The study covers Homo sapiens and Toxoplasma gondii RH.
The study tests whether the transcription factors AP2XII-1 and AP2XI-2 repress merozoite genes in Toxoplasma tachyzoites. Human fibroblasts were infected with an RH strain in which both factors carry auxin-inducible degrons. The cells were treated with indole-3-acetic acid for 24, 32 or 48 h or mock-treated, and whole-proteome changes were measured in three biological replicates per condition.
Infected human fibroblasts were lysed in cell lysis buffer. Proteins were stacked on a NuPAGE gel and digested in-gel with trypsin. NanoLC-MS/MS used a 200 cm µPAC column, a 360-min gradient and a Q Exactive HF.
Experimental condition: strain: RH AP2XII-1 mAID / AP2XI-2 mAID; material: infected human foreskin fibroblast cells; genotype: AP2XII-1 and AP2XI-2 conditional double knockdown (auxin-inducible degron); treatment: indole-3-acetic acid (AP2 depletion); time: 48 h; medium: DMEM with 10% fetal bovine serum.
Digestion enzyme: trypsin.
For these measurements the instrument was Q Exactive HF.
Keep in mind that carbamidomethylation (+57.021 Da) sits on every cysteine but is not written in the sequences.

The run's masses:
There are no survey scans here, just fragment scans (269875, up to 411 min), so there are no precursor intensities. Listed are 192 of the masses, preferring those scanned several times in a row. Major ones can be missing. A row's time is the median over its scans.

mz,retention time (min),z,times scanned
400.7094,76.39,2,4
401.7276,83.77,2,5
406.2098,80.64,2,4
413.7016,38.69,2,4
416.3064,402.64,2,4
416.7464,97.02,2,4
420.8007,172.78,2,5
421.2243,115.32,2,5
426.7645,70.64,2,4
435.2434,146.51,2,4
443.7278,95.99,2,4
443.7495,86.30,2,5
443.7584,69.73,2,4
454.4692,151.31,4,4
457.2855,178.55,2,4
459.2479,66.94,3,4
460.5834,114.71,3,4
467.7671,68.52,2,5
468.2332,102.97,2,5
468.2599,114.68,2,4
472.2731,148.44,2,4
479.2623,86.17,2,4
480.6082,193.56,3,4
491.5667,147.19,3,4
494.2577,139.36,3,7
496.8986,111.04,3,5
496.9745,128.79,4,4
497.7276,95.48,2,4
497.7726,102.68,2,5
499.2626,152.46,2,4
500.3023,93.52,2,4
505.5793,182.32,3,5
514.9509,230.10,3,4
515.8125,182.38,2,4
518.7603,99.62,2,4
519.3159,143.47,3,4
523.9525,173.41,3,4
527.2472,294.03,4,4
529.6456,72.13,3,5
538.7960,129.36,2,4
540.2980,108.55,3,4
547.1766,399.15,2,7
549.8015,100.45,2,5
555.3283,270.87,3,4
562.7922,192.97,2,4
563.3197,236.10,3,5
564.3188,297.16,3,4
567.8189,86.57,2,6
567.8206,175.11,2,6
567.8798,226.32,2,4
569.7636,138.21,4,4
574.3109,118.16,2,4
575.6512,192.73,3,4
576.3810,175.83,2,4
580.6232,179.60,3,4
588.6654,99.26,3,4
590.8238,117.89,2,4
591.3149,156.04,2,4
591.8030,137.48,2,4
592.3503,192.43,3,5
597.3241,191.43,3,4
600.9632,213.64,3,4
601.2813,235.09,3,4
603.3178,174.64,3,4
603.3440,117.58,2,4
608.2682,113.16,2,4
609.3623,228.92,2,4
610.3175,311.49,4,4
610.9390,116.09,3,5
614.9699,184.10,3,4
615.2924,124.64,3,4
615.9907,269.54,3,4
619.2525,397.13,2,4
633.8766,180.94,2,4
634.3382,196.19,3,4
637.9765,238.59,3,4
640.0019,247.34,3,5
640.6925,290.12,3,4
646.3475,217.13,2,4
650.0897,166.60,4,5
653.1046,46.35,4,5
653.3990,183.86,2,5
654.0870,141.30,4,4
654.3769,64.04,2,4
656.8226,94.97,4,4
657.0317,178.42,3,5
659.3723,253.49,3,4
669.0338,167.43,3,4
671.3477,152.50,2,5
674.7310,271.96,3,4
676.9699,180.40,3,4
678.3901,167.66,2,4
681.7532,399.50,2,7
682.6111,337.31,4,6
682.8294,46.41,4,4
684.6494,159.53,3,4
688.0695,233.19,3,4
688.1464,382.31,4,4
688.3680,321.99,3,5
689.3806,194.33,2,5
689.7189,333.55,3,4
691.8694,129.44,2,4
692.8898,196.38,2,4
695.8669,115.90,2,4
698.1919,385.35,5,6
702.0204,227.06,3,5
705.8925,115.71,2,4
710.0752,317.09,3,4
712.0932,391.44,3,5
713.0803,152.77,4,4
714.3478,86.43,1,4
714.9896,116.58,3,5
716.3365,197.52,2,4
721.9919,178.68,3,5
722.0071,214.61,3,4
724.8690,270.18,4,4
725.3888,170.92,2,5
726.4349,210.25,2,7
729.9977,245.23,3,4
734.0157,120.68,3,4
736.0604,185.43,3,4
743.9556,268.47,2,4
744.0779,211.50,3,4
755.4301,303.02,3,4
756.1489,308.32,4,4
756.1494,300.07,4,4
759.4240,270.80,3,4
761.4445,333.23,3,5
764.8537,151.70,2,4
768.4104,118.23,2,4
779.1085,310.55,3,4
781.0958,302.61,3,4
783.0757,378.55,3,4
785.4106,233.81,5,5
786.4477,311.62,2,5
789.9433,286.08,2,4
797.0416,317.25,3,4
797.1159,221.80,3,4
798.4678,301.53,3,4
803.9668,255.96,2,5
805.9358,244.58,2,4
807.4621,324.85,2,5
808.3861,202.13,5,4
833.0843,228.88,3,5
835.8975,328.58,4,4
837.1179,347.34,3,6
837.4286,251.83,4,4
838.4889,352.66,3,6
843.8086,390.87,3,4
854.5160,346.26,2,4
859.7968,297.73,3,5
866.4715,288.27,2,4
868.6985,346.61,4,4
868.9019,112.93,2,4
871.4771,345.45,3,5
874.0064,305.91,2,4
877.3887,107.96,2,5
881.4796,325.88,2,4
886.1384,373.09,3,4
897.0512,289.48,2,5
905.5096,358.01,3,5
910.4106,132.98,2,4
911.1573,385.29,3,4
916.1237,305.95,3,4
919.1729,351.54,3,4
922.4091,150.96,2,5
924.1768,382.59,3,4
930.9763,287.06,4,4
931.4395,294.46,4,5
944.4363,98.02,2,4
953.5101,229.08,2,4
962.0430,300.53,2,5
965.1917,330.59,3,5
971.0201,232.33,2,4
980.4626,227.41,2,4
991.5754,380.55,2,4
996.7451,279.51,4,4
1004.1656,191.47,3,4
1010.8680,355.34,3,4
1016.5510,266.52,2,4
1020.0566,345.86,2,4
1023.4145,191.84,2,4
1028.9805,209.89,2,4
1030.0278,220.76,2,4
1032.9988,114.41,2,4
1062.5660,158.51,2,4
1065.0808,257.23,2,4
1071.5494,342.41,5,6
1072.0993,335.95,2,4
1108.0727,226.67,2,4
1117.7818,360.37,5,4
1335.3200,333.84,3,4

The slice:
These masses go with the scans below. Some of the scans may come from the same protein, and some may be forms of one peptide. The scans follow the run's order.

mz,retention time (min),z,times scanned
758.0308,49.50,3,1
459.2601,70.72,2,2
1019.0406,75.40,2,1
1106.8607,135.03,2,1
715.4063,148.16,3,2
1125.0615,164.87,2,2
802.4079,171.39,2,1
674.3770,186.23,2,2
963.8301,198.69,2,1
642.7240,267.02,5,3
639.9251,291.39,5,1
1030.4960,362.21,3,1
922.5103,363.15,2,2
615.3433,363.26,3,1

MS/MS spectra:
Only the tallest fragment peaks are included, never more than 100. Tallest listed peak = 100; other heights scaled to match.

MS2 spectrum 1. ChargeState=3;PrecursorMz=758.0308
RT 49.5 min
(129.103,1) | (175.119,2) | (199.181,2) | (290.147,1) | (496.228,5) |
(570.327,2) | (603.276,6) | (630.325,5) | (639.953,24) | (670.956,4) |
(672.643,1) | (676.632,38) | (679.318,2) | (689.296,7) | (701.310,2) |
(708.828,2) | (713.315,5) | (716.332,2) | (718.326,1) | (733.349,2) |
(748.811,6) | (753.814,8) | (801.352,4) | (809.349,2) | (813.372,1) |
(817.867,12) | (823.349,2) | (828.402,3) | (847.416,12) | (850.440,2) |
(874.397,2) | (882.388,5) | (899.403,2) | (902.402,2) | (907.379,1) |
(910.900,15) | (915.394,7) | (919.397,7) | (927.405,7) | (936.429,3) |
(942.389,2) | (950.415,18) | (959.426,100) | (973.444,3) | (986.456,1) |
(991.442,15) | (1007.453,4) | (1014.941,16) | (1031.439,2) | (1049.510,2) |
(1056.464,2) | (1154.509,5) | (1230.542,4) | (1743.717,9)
Assignment: LLQPGEKEGDVDEEASREDR
Certainty: 99%
Lower-ranked matches: none found
What each peak is: y1 = 175.119, y2 = 290.147, y6 = 733.349, y8 = 991.442, y8++ = 496.228, y10++ = 603.276, y12++ = 689.296, y13++ = 753.814, y14++ = 817.867, y15++ = 882.388, y16++ = 910.900, y17++ = 959.426, y17+++ = 639.953, y6-NH3 = 716.332, y8-H2O = 973.444, y14-NH3++ = 809.349, y16-NH3++ = 902.402, y17-H2O++ = 950.415, y18-NH3++ = 1014.941, b10-H2O = 1049.510, a2 = 199.181

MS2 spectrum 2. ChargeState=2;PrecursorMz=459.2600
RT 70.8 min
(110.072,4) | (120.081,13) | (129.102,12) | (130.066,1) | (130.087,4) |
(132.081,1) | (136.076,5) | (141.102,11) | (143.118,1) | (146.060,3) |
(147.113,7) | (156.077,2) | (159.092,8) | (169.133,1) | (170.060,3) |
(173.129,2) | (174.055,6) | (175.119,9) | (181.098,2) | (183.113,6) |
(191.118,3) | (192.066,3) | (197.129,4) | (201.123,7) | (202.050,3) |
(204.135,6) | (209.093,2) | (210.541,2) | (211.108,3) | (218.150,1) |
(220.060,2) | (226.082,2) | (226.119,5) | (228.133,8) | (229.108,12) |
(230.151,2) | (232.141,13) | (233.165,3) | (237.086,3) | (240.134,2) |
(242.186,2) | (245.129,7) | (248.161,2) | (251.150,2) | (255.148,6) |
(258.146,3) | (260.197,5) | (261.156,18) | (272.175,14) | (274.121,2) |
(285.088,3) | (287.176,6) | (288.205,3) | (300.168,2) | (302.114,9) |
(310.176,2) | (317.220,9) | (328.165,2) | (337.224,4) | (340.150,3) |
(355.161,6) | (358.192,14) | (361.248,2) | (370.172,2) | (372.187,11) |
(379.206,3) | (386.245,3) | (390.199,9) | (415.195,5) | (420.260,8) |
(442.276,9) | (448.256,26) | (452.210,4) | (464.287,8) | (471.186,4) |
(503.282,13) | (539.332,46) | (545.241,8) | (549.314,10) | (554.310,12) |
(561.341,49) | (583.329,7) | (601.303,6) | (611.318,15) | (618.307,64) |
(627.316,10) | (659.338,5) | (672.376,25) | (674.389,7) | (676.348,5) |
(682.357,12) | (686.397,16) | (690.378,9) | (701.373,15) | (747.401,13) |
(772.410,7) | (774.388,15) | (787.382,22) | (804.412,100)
Assignment: LNEPFLGK
Certainty: 99%
Lower-ranked matches: none found
What each peak is: y1 = 147.113, y2 = 204.135, y3 = 317.220, y4 = 464.287, y5 = 561.341, y6 = 690.378, b2 = 228.133, b5 = 601.303, y1-H2O = 129.102, y1-NH3 = 130.087, y6-H2O = 672.376, b2-NH3 = 211.108, b3-NH3 = 340.150, immonium F = 120.081
Probable second peptide in the scan: IWDLENK [z=2] - y2 = 261.156, y3 = 390.199, b3 = 415.195, y4 = 503.282, y5 = 618.307

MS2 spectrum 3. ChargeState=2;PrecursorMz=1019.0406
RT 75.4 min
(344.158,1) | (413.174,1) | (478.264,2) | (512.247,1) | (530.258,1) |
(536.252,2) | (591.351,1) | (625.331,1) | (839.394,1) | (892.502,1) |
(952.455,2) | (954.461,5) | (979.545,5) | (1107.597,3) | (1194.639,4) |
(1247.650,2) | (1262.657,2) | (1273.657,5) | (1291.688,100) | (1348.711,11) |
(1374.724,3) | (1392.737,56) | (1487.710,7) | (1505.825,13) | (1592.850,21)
Assignment: VSQQSITPSQSSTLLTTTR isolated at M+2
Certainty: 99%
Lower-ranked matches: none found
What each peak is: y4 = 478.264, y5 = 591.351, y8 = 892.502, y9 = 979.545, y10 = 1107.597, y11 = 1194.639, y12 = 1291.688, y13 = 1392.737, y14 = 1505.825, y15 = 1592.850, b5 = 530.258, y13-H2O = 1374.724, b5-H2O = 512.247, b6-H2O = 625.331, int. SQQ = 344.158

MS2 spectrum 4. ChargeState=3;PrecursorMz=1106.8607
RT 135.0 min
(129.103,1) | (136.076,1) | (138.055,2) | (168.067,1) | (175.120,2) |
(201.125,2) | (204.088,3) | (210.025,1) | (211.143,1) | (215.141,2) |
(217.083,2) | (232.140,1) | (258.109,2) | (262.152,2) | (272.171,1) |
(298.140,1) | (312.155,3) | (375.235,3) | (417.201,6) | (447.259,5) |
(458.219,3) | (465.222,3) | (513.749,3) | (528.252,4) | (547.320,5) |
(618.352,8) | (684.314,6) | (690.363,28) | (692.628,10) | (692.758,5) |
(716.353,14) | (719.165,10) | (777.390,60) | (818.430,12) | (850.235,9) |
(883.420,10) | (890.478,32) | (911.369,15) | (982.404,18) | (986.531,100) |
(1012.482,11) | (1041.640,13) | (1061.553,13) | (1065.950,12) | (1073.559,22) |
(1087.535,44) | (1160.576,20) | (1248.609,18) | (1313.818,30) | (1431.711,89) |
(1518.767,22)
Assignment: DTLSPSTNGGSLLANDGAESPSSSSPAEAATALSR
Certainty: 90%
Lower-ranked matches: none found
What each peak is: y1 = 175.120, y2 = 262.152, y3 = 375.235, y5 = 547.320, y6 = 618.352, y8 = 818.430, y10 = 986.531, y11 = 1073.559, y12 = 1160.576, y15 = 1431.711, y15++ = 716.353, y16 = 1518.767, b2 = 217.083, b4 = 417.201, b3-H2O = 312.155, b7-H2O = 684.314, int. LS = 201.125, int. TL = 215.141, int. GAE = 258.109, int. PAE = 298.140

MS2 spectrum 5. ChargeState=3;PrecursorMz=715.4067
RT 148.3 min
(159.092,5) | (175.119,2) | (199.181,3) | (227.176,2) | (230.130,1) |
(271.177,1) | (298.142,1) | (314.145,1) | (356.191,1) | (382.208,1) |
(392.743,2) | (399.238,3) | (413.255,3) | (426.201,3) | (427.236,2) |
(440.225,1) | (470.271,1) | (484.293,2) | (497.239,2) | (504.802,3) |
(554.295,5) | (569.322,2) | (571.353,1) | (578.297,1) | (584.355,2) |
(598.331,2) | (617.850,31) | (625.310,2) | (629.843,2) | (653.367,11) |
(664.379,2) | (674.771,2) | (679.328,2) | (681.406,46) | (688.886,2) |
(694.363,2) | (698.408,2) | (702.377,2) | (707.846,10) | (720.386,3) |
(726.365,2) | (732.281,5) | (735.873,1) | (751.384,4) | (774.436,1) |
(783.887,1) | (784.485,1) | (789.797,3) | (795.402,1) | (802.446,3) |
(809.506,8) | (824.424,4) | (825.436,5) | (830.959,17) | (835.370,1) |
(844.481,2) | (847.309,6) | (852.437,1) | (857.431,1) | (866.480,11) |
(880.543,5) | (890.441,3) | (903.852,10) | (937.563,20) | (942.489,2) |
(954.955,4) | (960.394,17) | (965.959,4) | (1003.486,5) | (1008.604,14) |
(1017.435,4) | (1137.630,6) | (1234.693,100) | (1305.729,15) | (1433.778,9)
Assignment: LLWAGGIGAAPEAGAKPPAGIAR
Certainty: 99%
Lower-ranked matches: none found
What each peak is: y1 = 175.119, y6 = 584.355, y7 = 681.406, y8 = 809.506, y9 = 880.543, y10 = 937.563, y11 = 1008.604, y11++ = 504.802, y12 = 1137.630, y12++ = 569.322, y13 = 1234.693, y13++ = 617.850, y14 = 1305.729, y14++ = 653.367, y15++ = 688.886, y16 = 1433.778, y18++ = 802.446, y19++ = 830.959, y20++ = 866.480, b2 = 227.176, b3 = 413.255, b4 = 484.293, b6 = 598.331, y4-NH3 = 399.238, y5-NH3 = 470.271, y7-NH3 = 664.379, a2 = 199.181, int. APE = 298.142, int. PEAGA = 426.201, int. PEAGAK = 554.295, immonium W = 159.092

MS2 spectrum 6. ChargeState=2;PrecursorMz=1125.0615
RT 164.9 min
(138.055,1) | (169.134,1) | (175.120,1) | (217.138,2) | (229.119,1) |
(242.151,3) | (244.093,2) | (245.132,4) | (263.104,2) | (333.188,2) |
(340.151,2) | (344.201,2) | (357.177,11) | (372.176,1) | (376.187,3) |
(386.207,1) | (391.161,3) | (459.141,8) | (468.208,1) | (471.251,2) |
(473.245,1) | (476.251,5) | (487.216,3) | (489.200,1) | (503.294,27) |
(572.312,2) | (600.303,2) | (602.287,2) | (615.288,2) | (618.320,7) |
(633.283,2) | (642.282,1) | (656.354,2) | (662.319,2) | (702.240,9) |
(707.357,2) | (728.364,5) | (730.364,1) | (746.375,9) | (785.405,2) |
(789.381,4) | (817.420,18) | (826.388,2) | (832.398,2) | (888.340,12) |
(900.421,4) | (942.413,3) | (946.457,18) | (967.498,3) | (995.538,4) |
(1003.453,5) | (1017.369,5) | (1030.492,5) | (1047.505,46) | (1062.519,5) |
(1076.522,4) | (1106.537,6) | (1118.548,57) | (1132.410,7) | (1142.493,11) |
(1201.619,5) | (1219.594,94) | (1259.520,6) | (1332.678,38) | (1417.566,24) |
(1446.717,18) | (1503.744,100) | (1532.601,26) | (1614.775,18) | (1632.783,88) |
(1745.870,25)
Assignment: LQDFLEGNLTATEAQDGLGTR
Certainty: 99%
Lower-ranked matches: none found
What each peak is: y1 = 175.120, y3 = 333.188, y5 = 503.294, y6 = 618.320, y8 = 817.420, y9 = 946.457, y10 = 1047.505, y11 = 1118.548, y12 = 1219.594, y13 = 1332.678, y14 = 1446.717, y16 = 1632.783, y17 = 1745.870, b2 = 242.151, b3 = 357.177, b6 = 746.375, b14 = 1503.744, y10-NH3 = 1030.492, b3-NH3 = 340.151, b4-NH3 = 487.216, b5-NH3 = 600.303, b6-H2O = 728.364, b8-NH3 = 900.421, b15-NH3 = 1614.775, int. QD = 244.093, int. DF = 263.104, int. DFL = 376.187, int. GNLT = 386.207, int. QDF = 391.161

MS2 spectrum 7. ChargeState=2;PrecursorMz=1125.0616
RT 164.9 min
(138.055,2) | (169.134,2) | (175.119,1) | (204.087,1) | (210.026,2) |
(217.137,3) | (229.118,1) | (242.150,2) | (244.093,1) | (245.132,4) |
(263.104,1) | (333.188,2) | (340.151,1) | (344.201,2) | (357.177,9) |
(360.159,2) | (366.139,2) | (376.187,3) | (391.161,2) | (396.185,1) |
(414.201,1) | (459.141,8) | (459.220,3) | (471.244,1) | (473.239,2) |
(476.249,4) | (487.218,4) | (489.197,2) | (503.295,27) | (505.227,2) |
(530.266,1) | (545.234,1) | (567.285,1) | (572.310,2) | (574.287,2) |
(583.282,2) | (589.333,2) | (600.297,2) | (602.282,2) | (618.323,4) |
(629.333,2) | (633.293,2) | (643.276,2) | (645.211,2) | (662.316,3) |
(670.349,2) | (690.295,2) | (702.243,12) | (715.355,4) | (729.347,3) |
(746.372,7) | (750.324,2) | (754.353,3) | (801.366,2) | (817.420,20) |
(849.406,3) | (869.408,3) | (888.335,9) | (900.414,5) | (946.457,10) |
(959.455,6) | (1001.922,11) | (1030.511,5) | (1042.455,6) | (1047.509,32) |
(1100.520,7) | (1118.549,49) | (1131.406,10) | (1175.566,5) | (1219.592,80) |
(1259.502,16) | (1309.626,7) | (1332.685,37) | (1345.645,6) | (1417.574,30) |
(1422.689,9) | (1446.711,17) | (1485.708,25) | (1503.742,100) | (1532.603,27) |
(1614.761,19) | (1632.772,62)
Same precursor as scan 6 and at about the same time. The peaks in common include that scan's y8, y9, y10, y11, y12, y13, y14 and y16.
Assignment: LQDFLEGNLTATEAQDGLGTR
Certainty: 99%
Lower-ranked matches: none found
What each peak is: y1 = 175.119, y3 = 333.188, y5 = 503.295, y6 = 618.323, y8 = 817.420, y9 = 946.457, y10 = 1047.509, y11 = 1118.549, y12 = 1219.592, y13 = 1332.685, y14 = 1446.711, y16 = 1632.772, b2 = 242.150, b3 = 357.177, b6 = 746.372, b9 = 1030.511, b14 = 1503.742, y11-H2O = 1100.520, y14-NH3++ = 715.355, b3-NH3 = 340.151, b4-NH3 = 487.218, b5-NH3 = 600.297, b6-NH3 = 729.347, b8-NH3 = 900.414, b14-H2O = 1485.708, b15-NH3 = 1614.761, int. QD = 244.093, int. DF = 263.104, int. DFL = 376.187, int. QDF = 391.161, int. LEGN = 414.201, int. DFLE = 505.227

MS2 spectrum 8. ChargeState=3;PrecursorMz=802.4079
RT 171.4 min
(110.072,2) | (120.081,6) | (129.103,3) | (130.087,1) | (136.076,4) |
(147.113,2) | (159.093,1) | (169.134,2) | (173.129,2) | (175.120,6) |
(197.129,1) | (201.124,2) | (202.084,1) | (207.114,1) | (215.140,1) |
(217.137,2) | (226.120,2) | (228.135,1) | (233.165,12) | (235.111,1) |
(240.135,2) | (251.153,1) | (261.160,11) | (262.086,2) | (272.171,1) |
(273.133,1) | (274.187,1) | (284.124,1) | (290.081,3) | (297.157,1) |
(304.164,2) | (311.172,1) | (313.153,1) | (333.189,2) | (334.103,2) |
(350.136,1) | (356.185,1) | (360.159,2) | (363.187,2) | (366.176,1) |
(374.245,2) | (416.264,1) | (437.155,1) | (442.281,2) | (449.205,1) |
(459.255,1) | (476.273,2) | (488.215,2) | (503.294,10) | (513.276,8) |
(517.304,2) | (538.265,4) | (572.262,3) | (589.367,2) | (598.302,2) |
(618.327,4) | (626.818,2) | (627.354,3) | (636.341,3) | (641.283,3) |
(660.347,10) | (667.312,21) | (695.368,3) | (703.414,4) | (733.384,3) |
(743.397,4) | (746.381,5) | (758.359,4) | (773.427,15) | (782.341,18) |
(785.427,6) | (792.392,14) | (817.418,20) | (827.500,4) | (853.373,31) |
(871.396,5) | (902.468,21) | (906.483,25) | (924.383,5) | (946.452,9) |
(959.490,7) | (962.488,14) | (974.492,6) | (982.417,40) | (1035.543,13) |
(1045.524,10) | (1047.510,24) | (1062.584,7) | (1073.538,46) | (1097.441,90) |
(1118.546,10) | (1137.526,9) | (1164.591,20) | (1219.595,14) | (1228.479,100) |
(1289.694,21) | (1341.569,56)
Compared with scan 7, this peptide measures about 156.09 Da heavier. The peaks in common include scan 7's y3, y5, y6, y8, y9, y10, y11 and y12. Moved by the same mass: that scan's b3 to 513.276 (b4 here), b6 to 902.468 (b7 here).
Assignment: RLQDFLEGNLTATEAQDGLGTR
Certainty: 99%
Lower-ranked matches: none found
What each peak is: y1 = 175.120, y3 = 333.189, y5 = 503.294, y6 = 618.327, y7 = 746.381, y8 = 817.418, y9 = 946.452, y10 = 1047.510, y11 = 1118.546, y12 = 1219.595, b4 = 513.276, b5 = 660.347, b6 = 773.427, b7 = 902.468, b8 = 959.490, b9 = 1073.538, int. GLG = 228.135, immonium F = 120.081

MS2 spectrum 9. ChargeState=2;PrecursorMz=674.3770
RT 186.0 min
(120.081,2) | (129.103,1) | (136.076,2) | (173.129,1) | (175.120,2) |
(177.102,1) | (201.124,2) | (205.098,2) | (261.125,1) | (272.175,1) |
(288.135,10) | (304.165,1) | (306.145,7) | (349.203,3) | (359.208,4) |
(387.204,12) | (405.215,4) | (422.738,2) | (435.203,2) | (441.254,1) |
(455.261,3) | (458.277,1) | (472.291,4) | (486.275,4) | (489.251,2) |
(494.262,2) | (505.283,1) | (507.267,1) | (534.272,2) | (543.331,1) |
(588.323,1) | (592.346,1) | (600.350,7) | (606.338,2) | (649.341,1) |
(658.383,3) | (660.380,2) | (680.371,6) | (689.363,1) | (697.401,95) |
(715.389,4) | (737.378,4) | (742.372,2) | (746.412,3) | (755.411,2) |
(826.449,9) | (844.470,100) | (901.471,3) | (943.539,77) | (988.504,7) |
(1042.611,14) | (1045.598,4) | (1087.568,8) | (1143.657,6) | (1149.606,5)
Assignment: GFTVVFPGAPLSR
Certainty: 99%
Lower-ranked matches: none found
What each peak is: y1 = 175.120, y4 = 472.291, y5 = 543.331, y6 = 600.350, y7 = 697.401, y7++ = 349.203, y8 = 844.470, y8++ = 422.738, y9 = 943.539, y10 = 1042.611, y11 = 1143.657, b2 = 205.098, b3 = 306.145, b4 = 405.215, y4-NH3 = 455.261, y7-NH3 = 680.371, b3-H2O = 288.135, b4-H2O = 387.204, b5-H2O = 486.275, a2 = 177.102, int. TV-CO = 173.129, int. TV = 201.124, immonium F = 120.081

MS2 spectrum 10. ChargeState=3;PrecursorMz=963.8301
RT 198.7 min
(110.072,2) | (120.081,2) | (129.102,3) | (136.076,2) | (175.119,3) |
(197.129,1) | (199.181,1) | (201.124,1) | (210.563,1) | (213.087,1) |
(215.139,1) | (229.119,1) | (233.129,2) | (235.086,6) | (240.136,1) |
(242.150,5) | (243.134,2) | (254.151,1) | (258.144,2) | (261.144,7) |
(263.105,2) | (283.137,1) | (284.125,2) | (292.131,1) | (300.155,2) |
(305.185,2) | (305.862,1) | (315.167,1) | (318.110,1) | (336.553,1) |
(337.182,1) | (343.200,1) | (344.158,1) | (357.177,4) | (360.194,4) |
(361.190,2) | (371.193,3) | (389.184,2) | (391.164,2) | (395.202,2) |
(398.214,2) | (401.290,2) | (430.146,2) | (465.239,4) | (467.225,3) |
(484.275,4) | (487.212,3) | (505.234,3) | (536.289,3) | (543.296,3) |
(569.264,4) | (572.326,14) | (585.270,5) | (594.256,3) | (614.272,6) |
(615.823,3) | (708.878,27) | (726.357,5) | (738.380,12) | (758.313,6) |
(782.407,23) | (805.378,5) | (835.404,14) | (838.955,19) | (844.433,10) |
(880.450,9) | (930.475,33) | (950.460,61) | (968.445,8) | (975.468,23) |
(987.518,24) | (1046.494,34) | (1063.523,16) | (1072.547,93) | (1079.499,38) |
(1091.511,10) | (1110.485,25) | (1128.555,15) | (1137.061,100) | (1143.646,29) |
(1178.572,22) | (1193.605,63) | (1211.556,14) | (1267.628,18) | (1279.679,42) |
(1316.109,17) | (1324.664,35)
Compared with scan 7, this peptide measures about 640.36 Da heavier. The peaks in common include that scan's b2, b3 and y1. Moved by the same mass: scan 7's y5 to 1143.646 (y10 here).
Assignment: LQDFLEGNLTATEAQDGLGTREEILR
Certainty: 90%
Lower-ranked matches: none found
What each peak is: y1 = 175.119, y3 = 401.290, y10 = 1143.646, y10++ = 572.326, y15++ = 844.433, y17++ = 930.475, y20++ = 1072.547, y21++ = 1137.061, y22++ = 1193.605, y24++ = 1324.664, b2 = 242.150, b3 = 357.177, y21-NH3++ = 1128.555, b4-NH3 = 487.212, int. LT-H2O = 197.129, int. LT = 215.139, int. LE = 243.134, int. LEG = 300.155, int. QDF = 391.164, immonium F = 120.081

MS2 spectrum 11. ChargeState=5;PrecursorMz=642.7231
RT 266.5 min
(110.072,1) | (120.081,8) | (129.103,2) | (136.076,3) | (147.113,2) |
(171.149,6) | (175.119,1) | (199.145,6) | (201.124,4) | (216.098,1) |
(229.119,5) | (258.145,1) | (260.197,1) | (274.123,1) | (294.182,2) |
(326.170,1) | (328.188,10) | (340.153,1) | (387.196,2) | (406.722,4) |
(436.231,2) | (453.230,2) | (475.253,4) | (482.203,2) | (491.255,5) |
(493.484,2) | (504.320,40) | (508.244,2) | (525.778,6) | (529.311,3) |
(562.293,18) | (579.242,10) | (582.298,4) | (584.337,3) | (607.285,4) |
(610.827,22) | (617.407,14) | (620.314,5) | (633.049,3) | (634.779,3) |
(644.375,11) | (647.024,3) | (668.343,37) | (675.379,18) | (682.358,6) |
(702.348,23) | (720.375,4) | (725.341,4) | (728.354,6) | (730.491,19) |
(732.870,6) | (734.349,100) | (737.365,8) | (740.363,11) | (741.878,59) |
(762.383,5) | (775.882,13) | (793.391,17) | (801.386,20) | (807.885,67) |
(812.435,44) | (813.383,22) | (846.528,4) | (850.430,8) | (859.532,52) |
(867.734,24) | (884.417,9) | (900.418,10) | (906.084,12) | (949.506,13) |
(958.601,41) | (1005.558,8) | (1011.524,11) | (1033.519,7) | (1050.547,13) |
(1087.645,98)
Assignment: SM[Oxidation]LSGVHRPEELDFIFDGLTHHLASAASR
Certainty: 90%
Lower-ranked matches: none found
What each peak is: y1 = 175.119, y5 = 491.255, y6 = 562.293, y7 = 675.379, y8 = 812.435, y8++ = 406.722, y9 = 949.506, y9++ = 475.253, y10 = 1050.547, y10++ = 525.778, y12++ = 610.827, y13++ = 668.343, y14++ = 741.878, b13++ = 734.349, b14++ = 807.885, y4-NH3 = 387.196, y10-NH3 = 1033.519, y14-H2O++ = 732.870, b13-H2O++ = 725.341, int. LS = 201.124, int. LD = 229.119, int. LSG = 258.145, immonium H = 110.072, immonium F = 120.081
Probable second peptide in the scan: VVEVELLPIFK [z=2] - y1 = 147.113, b2 = 199.145, y2 = 294.182, b3 = 328.188, y4 = 504.320, y5 = 617.407, y6 = 730.491, y7 = 859.532, y8 = 958.601, y9 = 1087.645

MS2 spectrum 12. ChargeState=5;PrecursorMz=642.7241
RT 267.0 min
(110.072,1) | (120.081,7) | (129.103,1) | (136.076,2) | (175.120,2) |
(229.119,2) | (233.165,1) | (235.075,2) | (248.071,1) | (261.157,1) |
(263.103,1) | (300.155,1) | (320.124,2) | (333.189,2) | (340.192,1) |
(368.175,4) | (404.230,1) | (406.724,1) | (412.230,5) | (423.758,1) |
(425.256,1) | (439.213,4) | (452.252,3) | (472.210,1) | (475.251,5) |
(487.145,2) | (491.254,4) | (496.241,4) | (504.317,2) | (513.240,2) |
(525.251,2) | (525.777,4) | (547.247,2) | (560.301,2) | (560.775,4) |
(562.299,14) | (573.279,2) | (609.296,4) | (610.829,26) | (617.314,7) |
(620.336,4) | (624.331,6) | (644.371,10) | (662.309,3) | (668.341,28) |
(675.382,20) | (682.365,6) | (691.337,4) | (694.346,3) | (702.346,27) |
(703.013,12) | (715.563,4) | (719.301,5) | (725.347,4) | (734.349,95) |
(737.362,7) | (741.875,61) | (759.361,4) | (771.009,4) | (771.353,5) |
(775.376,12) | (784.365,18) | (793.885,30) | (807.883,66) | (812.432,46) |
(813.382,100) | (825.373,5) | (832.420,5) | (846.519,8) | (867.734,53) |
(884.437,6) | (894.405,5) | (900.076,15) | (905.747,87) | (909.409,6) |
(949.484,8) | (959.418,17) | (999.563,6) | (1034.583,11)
Same precursor as scan 11. Recurring here: that scan's y8, y8++, y9, y9++, y10++, y12++, y13++ and y14++.
Assignment: SM[Oxidation]LSGVHRPEELDFIFDGLTHHLASAASR
Certainty: 99%
Lower-ranked matches: none found
What each peak is: y1 = 175.120, y3 = 333.189, y4 = 404.230, y5 = 491.254, y6 = 562.299, y7 = 675.382, y8 = 812.432, y8++ = 406.724, y9 = 949.484, y9++ = 475.251, y10++ = 525.777, y12++ = 610.829, y13++ = 668.341, y14++ = 741.875, b2 = 235.075, b8 = 884.437, b13++ = 734.349, b14++ = 807.883, b6-H2O = 573.279, b13-H2O++ = 725.347, int. LD = 229.119, int. DF = 263.103, int. FDG = 320.124, immonium H = 110.072, immonium F = 120.081

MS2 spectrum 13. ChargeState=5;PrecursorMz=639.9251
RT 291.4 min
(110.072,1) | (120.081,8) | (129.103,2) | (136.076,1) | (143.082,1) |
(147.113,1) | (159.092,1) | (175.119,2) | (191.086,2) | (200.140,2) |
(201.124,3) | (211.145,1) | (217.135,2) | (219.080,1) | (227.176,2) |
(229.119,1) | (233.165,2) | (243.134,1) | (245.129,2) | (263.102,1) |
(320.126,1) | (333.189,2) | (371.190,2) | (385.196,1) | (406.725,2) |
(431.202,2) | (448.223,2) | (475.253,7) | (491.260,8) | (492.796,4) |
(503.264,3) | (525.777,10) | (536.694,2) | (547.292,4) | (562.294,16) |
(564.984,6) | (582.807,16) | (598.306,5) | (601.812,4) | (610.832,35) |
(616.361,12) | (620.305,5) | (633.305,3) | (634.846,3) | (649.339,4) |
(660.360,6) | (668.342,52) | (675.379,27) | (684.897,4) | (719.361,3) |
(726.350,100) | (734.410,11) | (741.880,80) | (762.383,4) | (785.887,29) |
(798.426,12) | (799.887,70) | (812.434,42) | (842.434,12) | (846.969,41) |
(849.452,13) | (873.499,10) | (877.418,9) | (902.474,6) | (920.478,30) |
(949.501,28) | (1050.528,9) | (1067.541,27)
Assignment: SMLSGVHRPEELDFIFDGLTHHLASAASR isolated at M+2
Certainty: 99%
Lower-ranked matches: none found
What each peak is: y1 = 175.119, y3 = 333.189, y5 = 491.260, y6 = 562.294, y7 = 675.379, y8 = 812.434, y8++ = 406.725, y9 = 949.501, y9++ = 475.253, y10++ = 525.777, y12++ = 610.832, y13++ = 668.342, y14++ = 741.880, y15++ = 798.426, b2 = 219.080, b13++ = 726.350, b14++ = 799.887, b16+++ = 620.305, y2-NH3 = 245.129, a2 = 191.086, int. AA = 143.082, int. LS = 201.124, int. LD = 229.119, int. EL = 243.134, int. DF = 263.102, int. FDG = 320.126, immonium H = 110.072, immonium F = 120.081

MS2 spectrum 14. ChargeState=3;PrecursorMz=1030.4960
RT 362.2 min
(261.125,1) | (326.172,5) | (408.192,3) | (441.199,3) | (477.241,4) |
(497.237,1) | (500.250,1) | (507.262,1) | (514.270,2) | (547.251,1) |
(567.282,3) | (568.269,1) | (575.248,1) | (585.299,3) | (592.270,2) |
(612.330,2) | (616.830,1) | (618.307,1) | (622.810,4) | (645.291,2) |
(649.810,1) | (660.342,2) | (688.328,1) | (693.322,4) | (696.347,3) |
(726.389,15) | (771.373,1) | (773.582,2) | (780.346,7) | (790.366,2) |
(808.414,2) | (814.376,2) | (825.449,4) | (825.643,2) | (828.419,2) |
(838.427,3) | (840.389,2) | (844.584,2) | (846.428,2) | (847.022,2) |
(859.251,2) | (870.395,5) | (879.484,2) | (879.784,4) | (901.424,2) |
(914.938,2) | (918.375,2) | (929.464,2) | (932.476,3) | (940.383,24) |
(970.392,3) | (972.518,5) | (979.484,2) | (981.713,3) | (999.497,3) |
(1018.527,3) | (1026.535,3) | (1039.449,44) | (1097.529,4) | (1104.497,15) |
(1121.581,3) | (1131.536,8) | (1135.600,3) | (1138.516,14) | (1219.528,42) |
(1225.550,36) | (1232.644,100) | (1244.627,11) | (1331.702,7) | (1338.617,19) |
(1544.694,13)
Assignment: VATAGNAPYTANLFCSLLSVVCSTDTSNR
Certainty: 90%
Lower-ranked matches: none found
What each peak is: y4 = 477.241, y5 = 592.270, y6 = 693.322, y7 = 780.346, y8 = 940.383, y9 = 1039.449, y10 = 1138.516, y11 = 1225.550, y12 = 1338.617, b6 = 514.270, b7 = 585.299, b12 = 1131.536, b13 = 1244.627, y5-NH3 = 575.248, b6-NH3 = 497.237, b7-H2O = 567.282, b7-NH3 = 568.269, b11-H2O = 999.497, int. PYTAN = 547.251

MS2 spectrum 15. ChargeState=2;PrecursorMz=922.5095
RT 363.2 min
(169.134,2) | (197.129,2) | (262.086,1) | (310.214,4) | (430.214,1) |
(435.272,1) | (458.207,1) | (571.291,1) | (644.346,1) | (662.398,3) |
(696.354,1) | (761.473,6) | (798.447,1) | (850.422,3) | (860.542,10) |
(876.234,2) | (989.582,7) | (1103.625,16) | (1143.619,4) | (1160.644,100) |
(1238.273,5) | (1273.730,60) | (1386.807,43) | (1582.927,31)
Assignment: CTPVLLGNEVVNLLFR
Certainty: 99%
Lower-ranked matches: none found
What each peak is: y3 = 435.272, y5 = 662.398, y6 = 761.473, y7 = 860.542, y8 = 989.582, y9 = 1103.625, y10 = 1160.644, y11 = 1273.730, y12 = 1386.807, y14 = 1582.927, b2 = 262.086, b4 = 458.207, b5 = 571.291, y10-NH3 = 1143.619, a4 = 430.214, int. PV-CO = 169.134, int. PV = 197.129, int. PVL = 310.214

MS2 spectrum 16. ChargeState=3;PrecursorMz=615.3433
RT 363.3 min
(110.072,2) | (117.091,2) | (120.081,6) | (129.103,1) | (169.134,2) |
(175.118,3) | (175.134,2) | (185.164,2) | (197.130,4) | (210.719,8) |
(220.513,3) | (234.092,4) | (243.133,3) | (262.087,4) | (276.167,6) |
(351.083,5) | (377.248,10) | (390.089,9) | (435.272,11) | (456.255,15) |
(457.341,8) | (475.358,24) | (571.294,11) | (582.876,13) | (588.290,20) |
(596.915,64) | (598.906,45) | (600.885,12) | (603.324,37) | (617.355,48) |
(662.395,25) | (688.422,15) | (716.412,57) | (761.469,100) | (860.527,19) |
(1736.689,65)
The same neutral mass as scan 15, in a different charge state and at about the same time. Shared peaks include that scan's b2, b5, y3, y5, y6 and y7.
Assignment: CTPVLLGNEVVNLLFR
Certainty: 90%
Lower-ranked matches: none found
What each peak is: y1 = 175.118, y3 = 435.272, y5 = 662.395, y6 = 761.469, y7 = 860.527, b2 = 262.087, b5 = 571.294, a2 = 234.092, immonium F = 120.081

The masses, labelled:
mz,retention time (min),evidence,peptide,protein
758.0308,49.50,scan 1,LLQPGEKEGDVDEEASREDR,High-temperature-induced dauer-formation protein (A0A7J6K0Z7)
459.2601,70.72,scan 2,LNEPFLGK,High-temperature-induced dauer-formation protein (A0A7J6K0Z7)
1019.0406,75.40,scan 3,VSQQSITPSQSSTLLTTTR isolated at M+2,High-temperature-induced dauer-formation protein (A0A7J6K0Z7)
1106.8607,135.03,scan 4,DTLSPSTNGGSLLANDGAESPSSSSPAEAATALSR,High-temperature-induced dauer-formation protein (A0A7J6K0Z7)
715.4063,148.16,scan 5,LLWAGGIGAAPEAGAKPPAGIAR,High-temperature-induced dauer-formation protein (A0A7J6K0Z7)
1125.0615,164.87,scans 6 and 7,LQDFLEGNLTATEAQDGLGTR,High-temperature-induced dauer-formation protein (A0A7J6K0Z7)
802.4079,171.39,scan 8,RLQDFLEGNLTATEAQDGLGTR,High-temperature-induced dauer-formation protein (A0A7J6K0Z7)
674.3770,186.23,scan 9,GFTVVFPGAPLSR,High-temperature-induced dauer-formation protein (A0A7J6K0Z7)
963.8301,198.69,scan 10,LQDFLEGNLTATEAQDGLGTREEILR,High-temperature-induced dauer-formation protein (A0A7J6K0Z7)
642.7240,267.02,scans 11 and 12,SM[Oxidation]LSGVHRPEELDFIFDGLTHHLASAASR,High-temperature-induced dauer-formation protein (A0A7J6K0Z7)
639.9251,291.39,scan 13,SMLSGVHRPEELDFIFDGLTHHLASAASR isolated at M+2,High-temperature-induced dauer-formation protein (A0A7J6K0Z7)
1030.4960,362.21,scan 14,VATAGNAPYTANLFCSLLSVVCSTDTSNR,High-temperature-induced dauer-formation protein (A0A7J6K0Z7)
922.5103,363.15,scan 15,CTPVLLGNEVVNLLFR,High-temperature-induced dauer-formation protein (A0A7J6K0Z7)
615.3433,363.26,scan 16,CTPVLLGNEVVNLLFR,High-temperature-induced dauer-formation protein (A0A7J6K0Z7)

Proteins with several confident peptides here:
- Scans 1, 2, 3, 4, 5, 6, 7, 8, 9, 10, 11, 12, 13, 14, 15 and 16: 12 peptides of High-temperature-induced dauer-formation protein (TGRH88_041970, A0A7J6K0Z7, Toxoplasma gondii). These scans cover residues 39-65, 92-110, 175-194, 235-250, 256-268, 283-305, 339-367, 431-459, 537-571 and 595-602 of its 923 residues.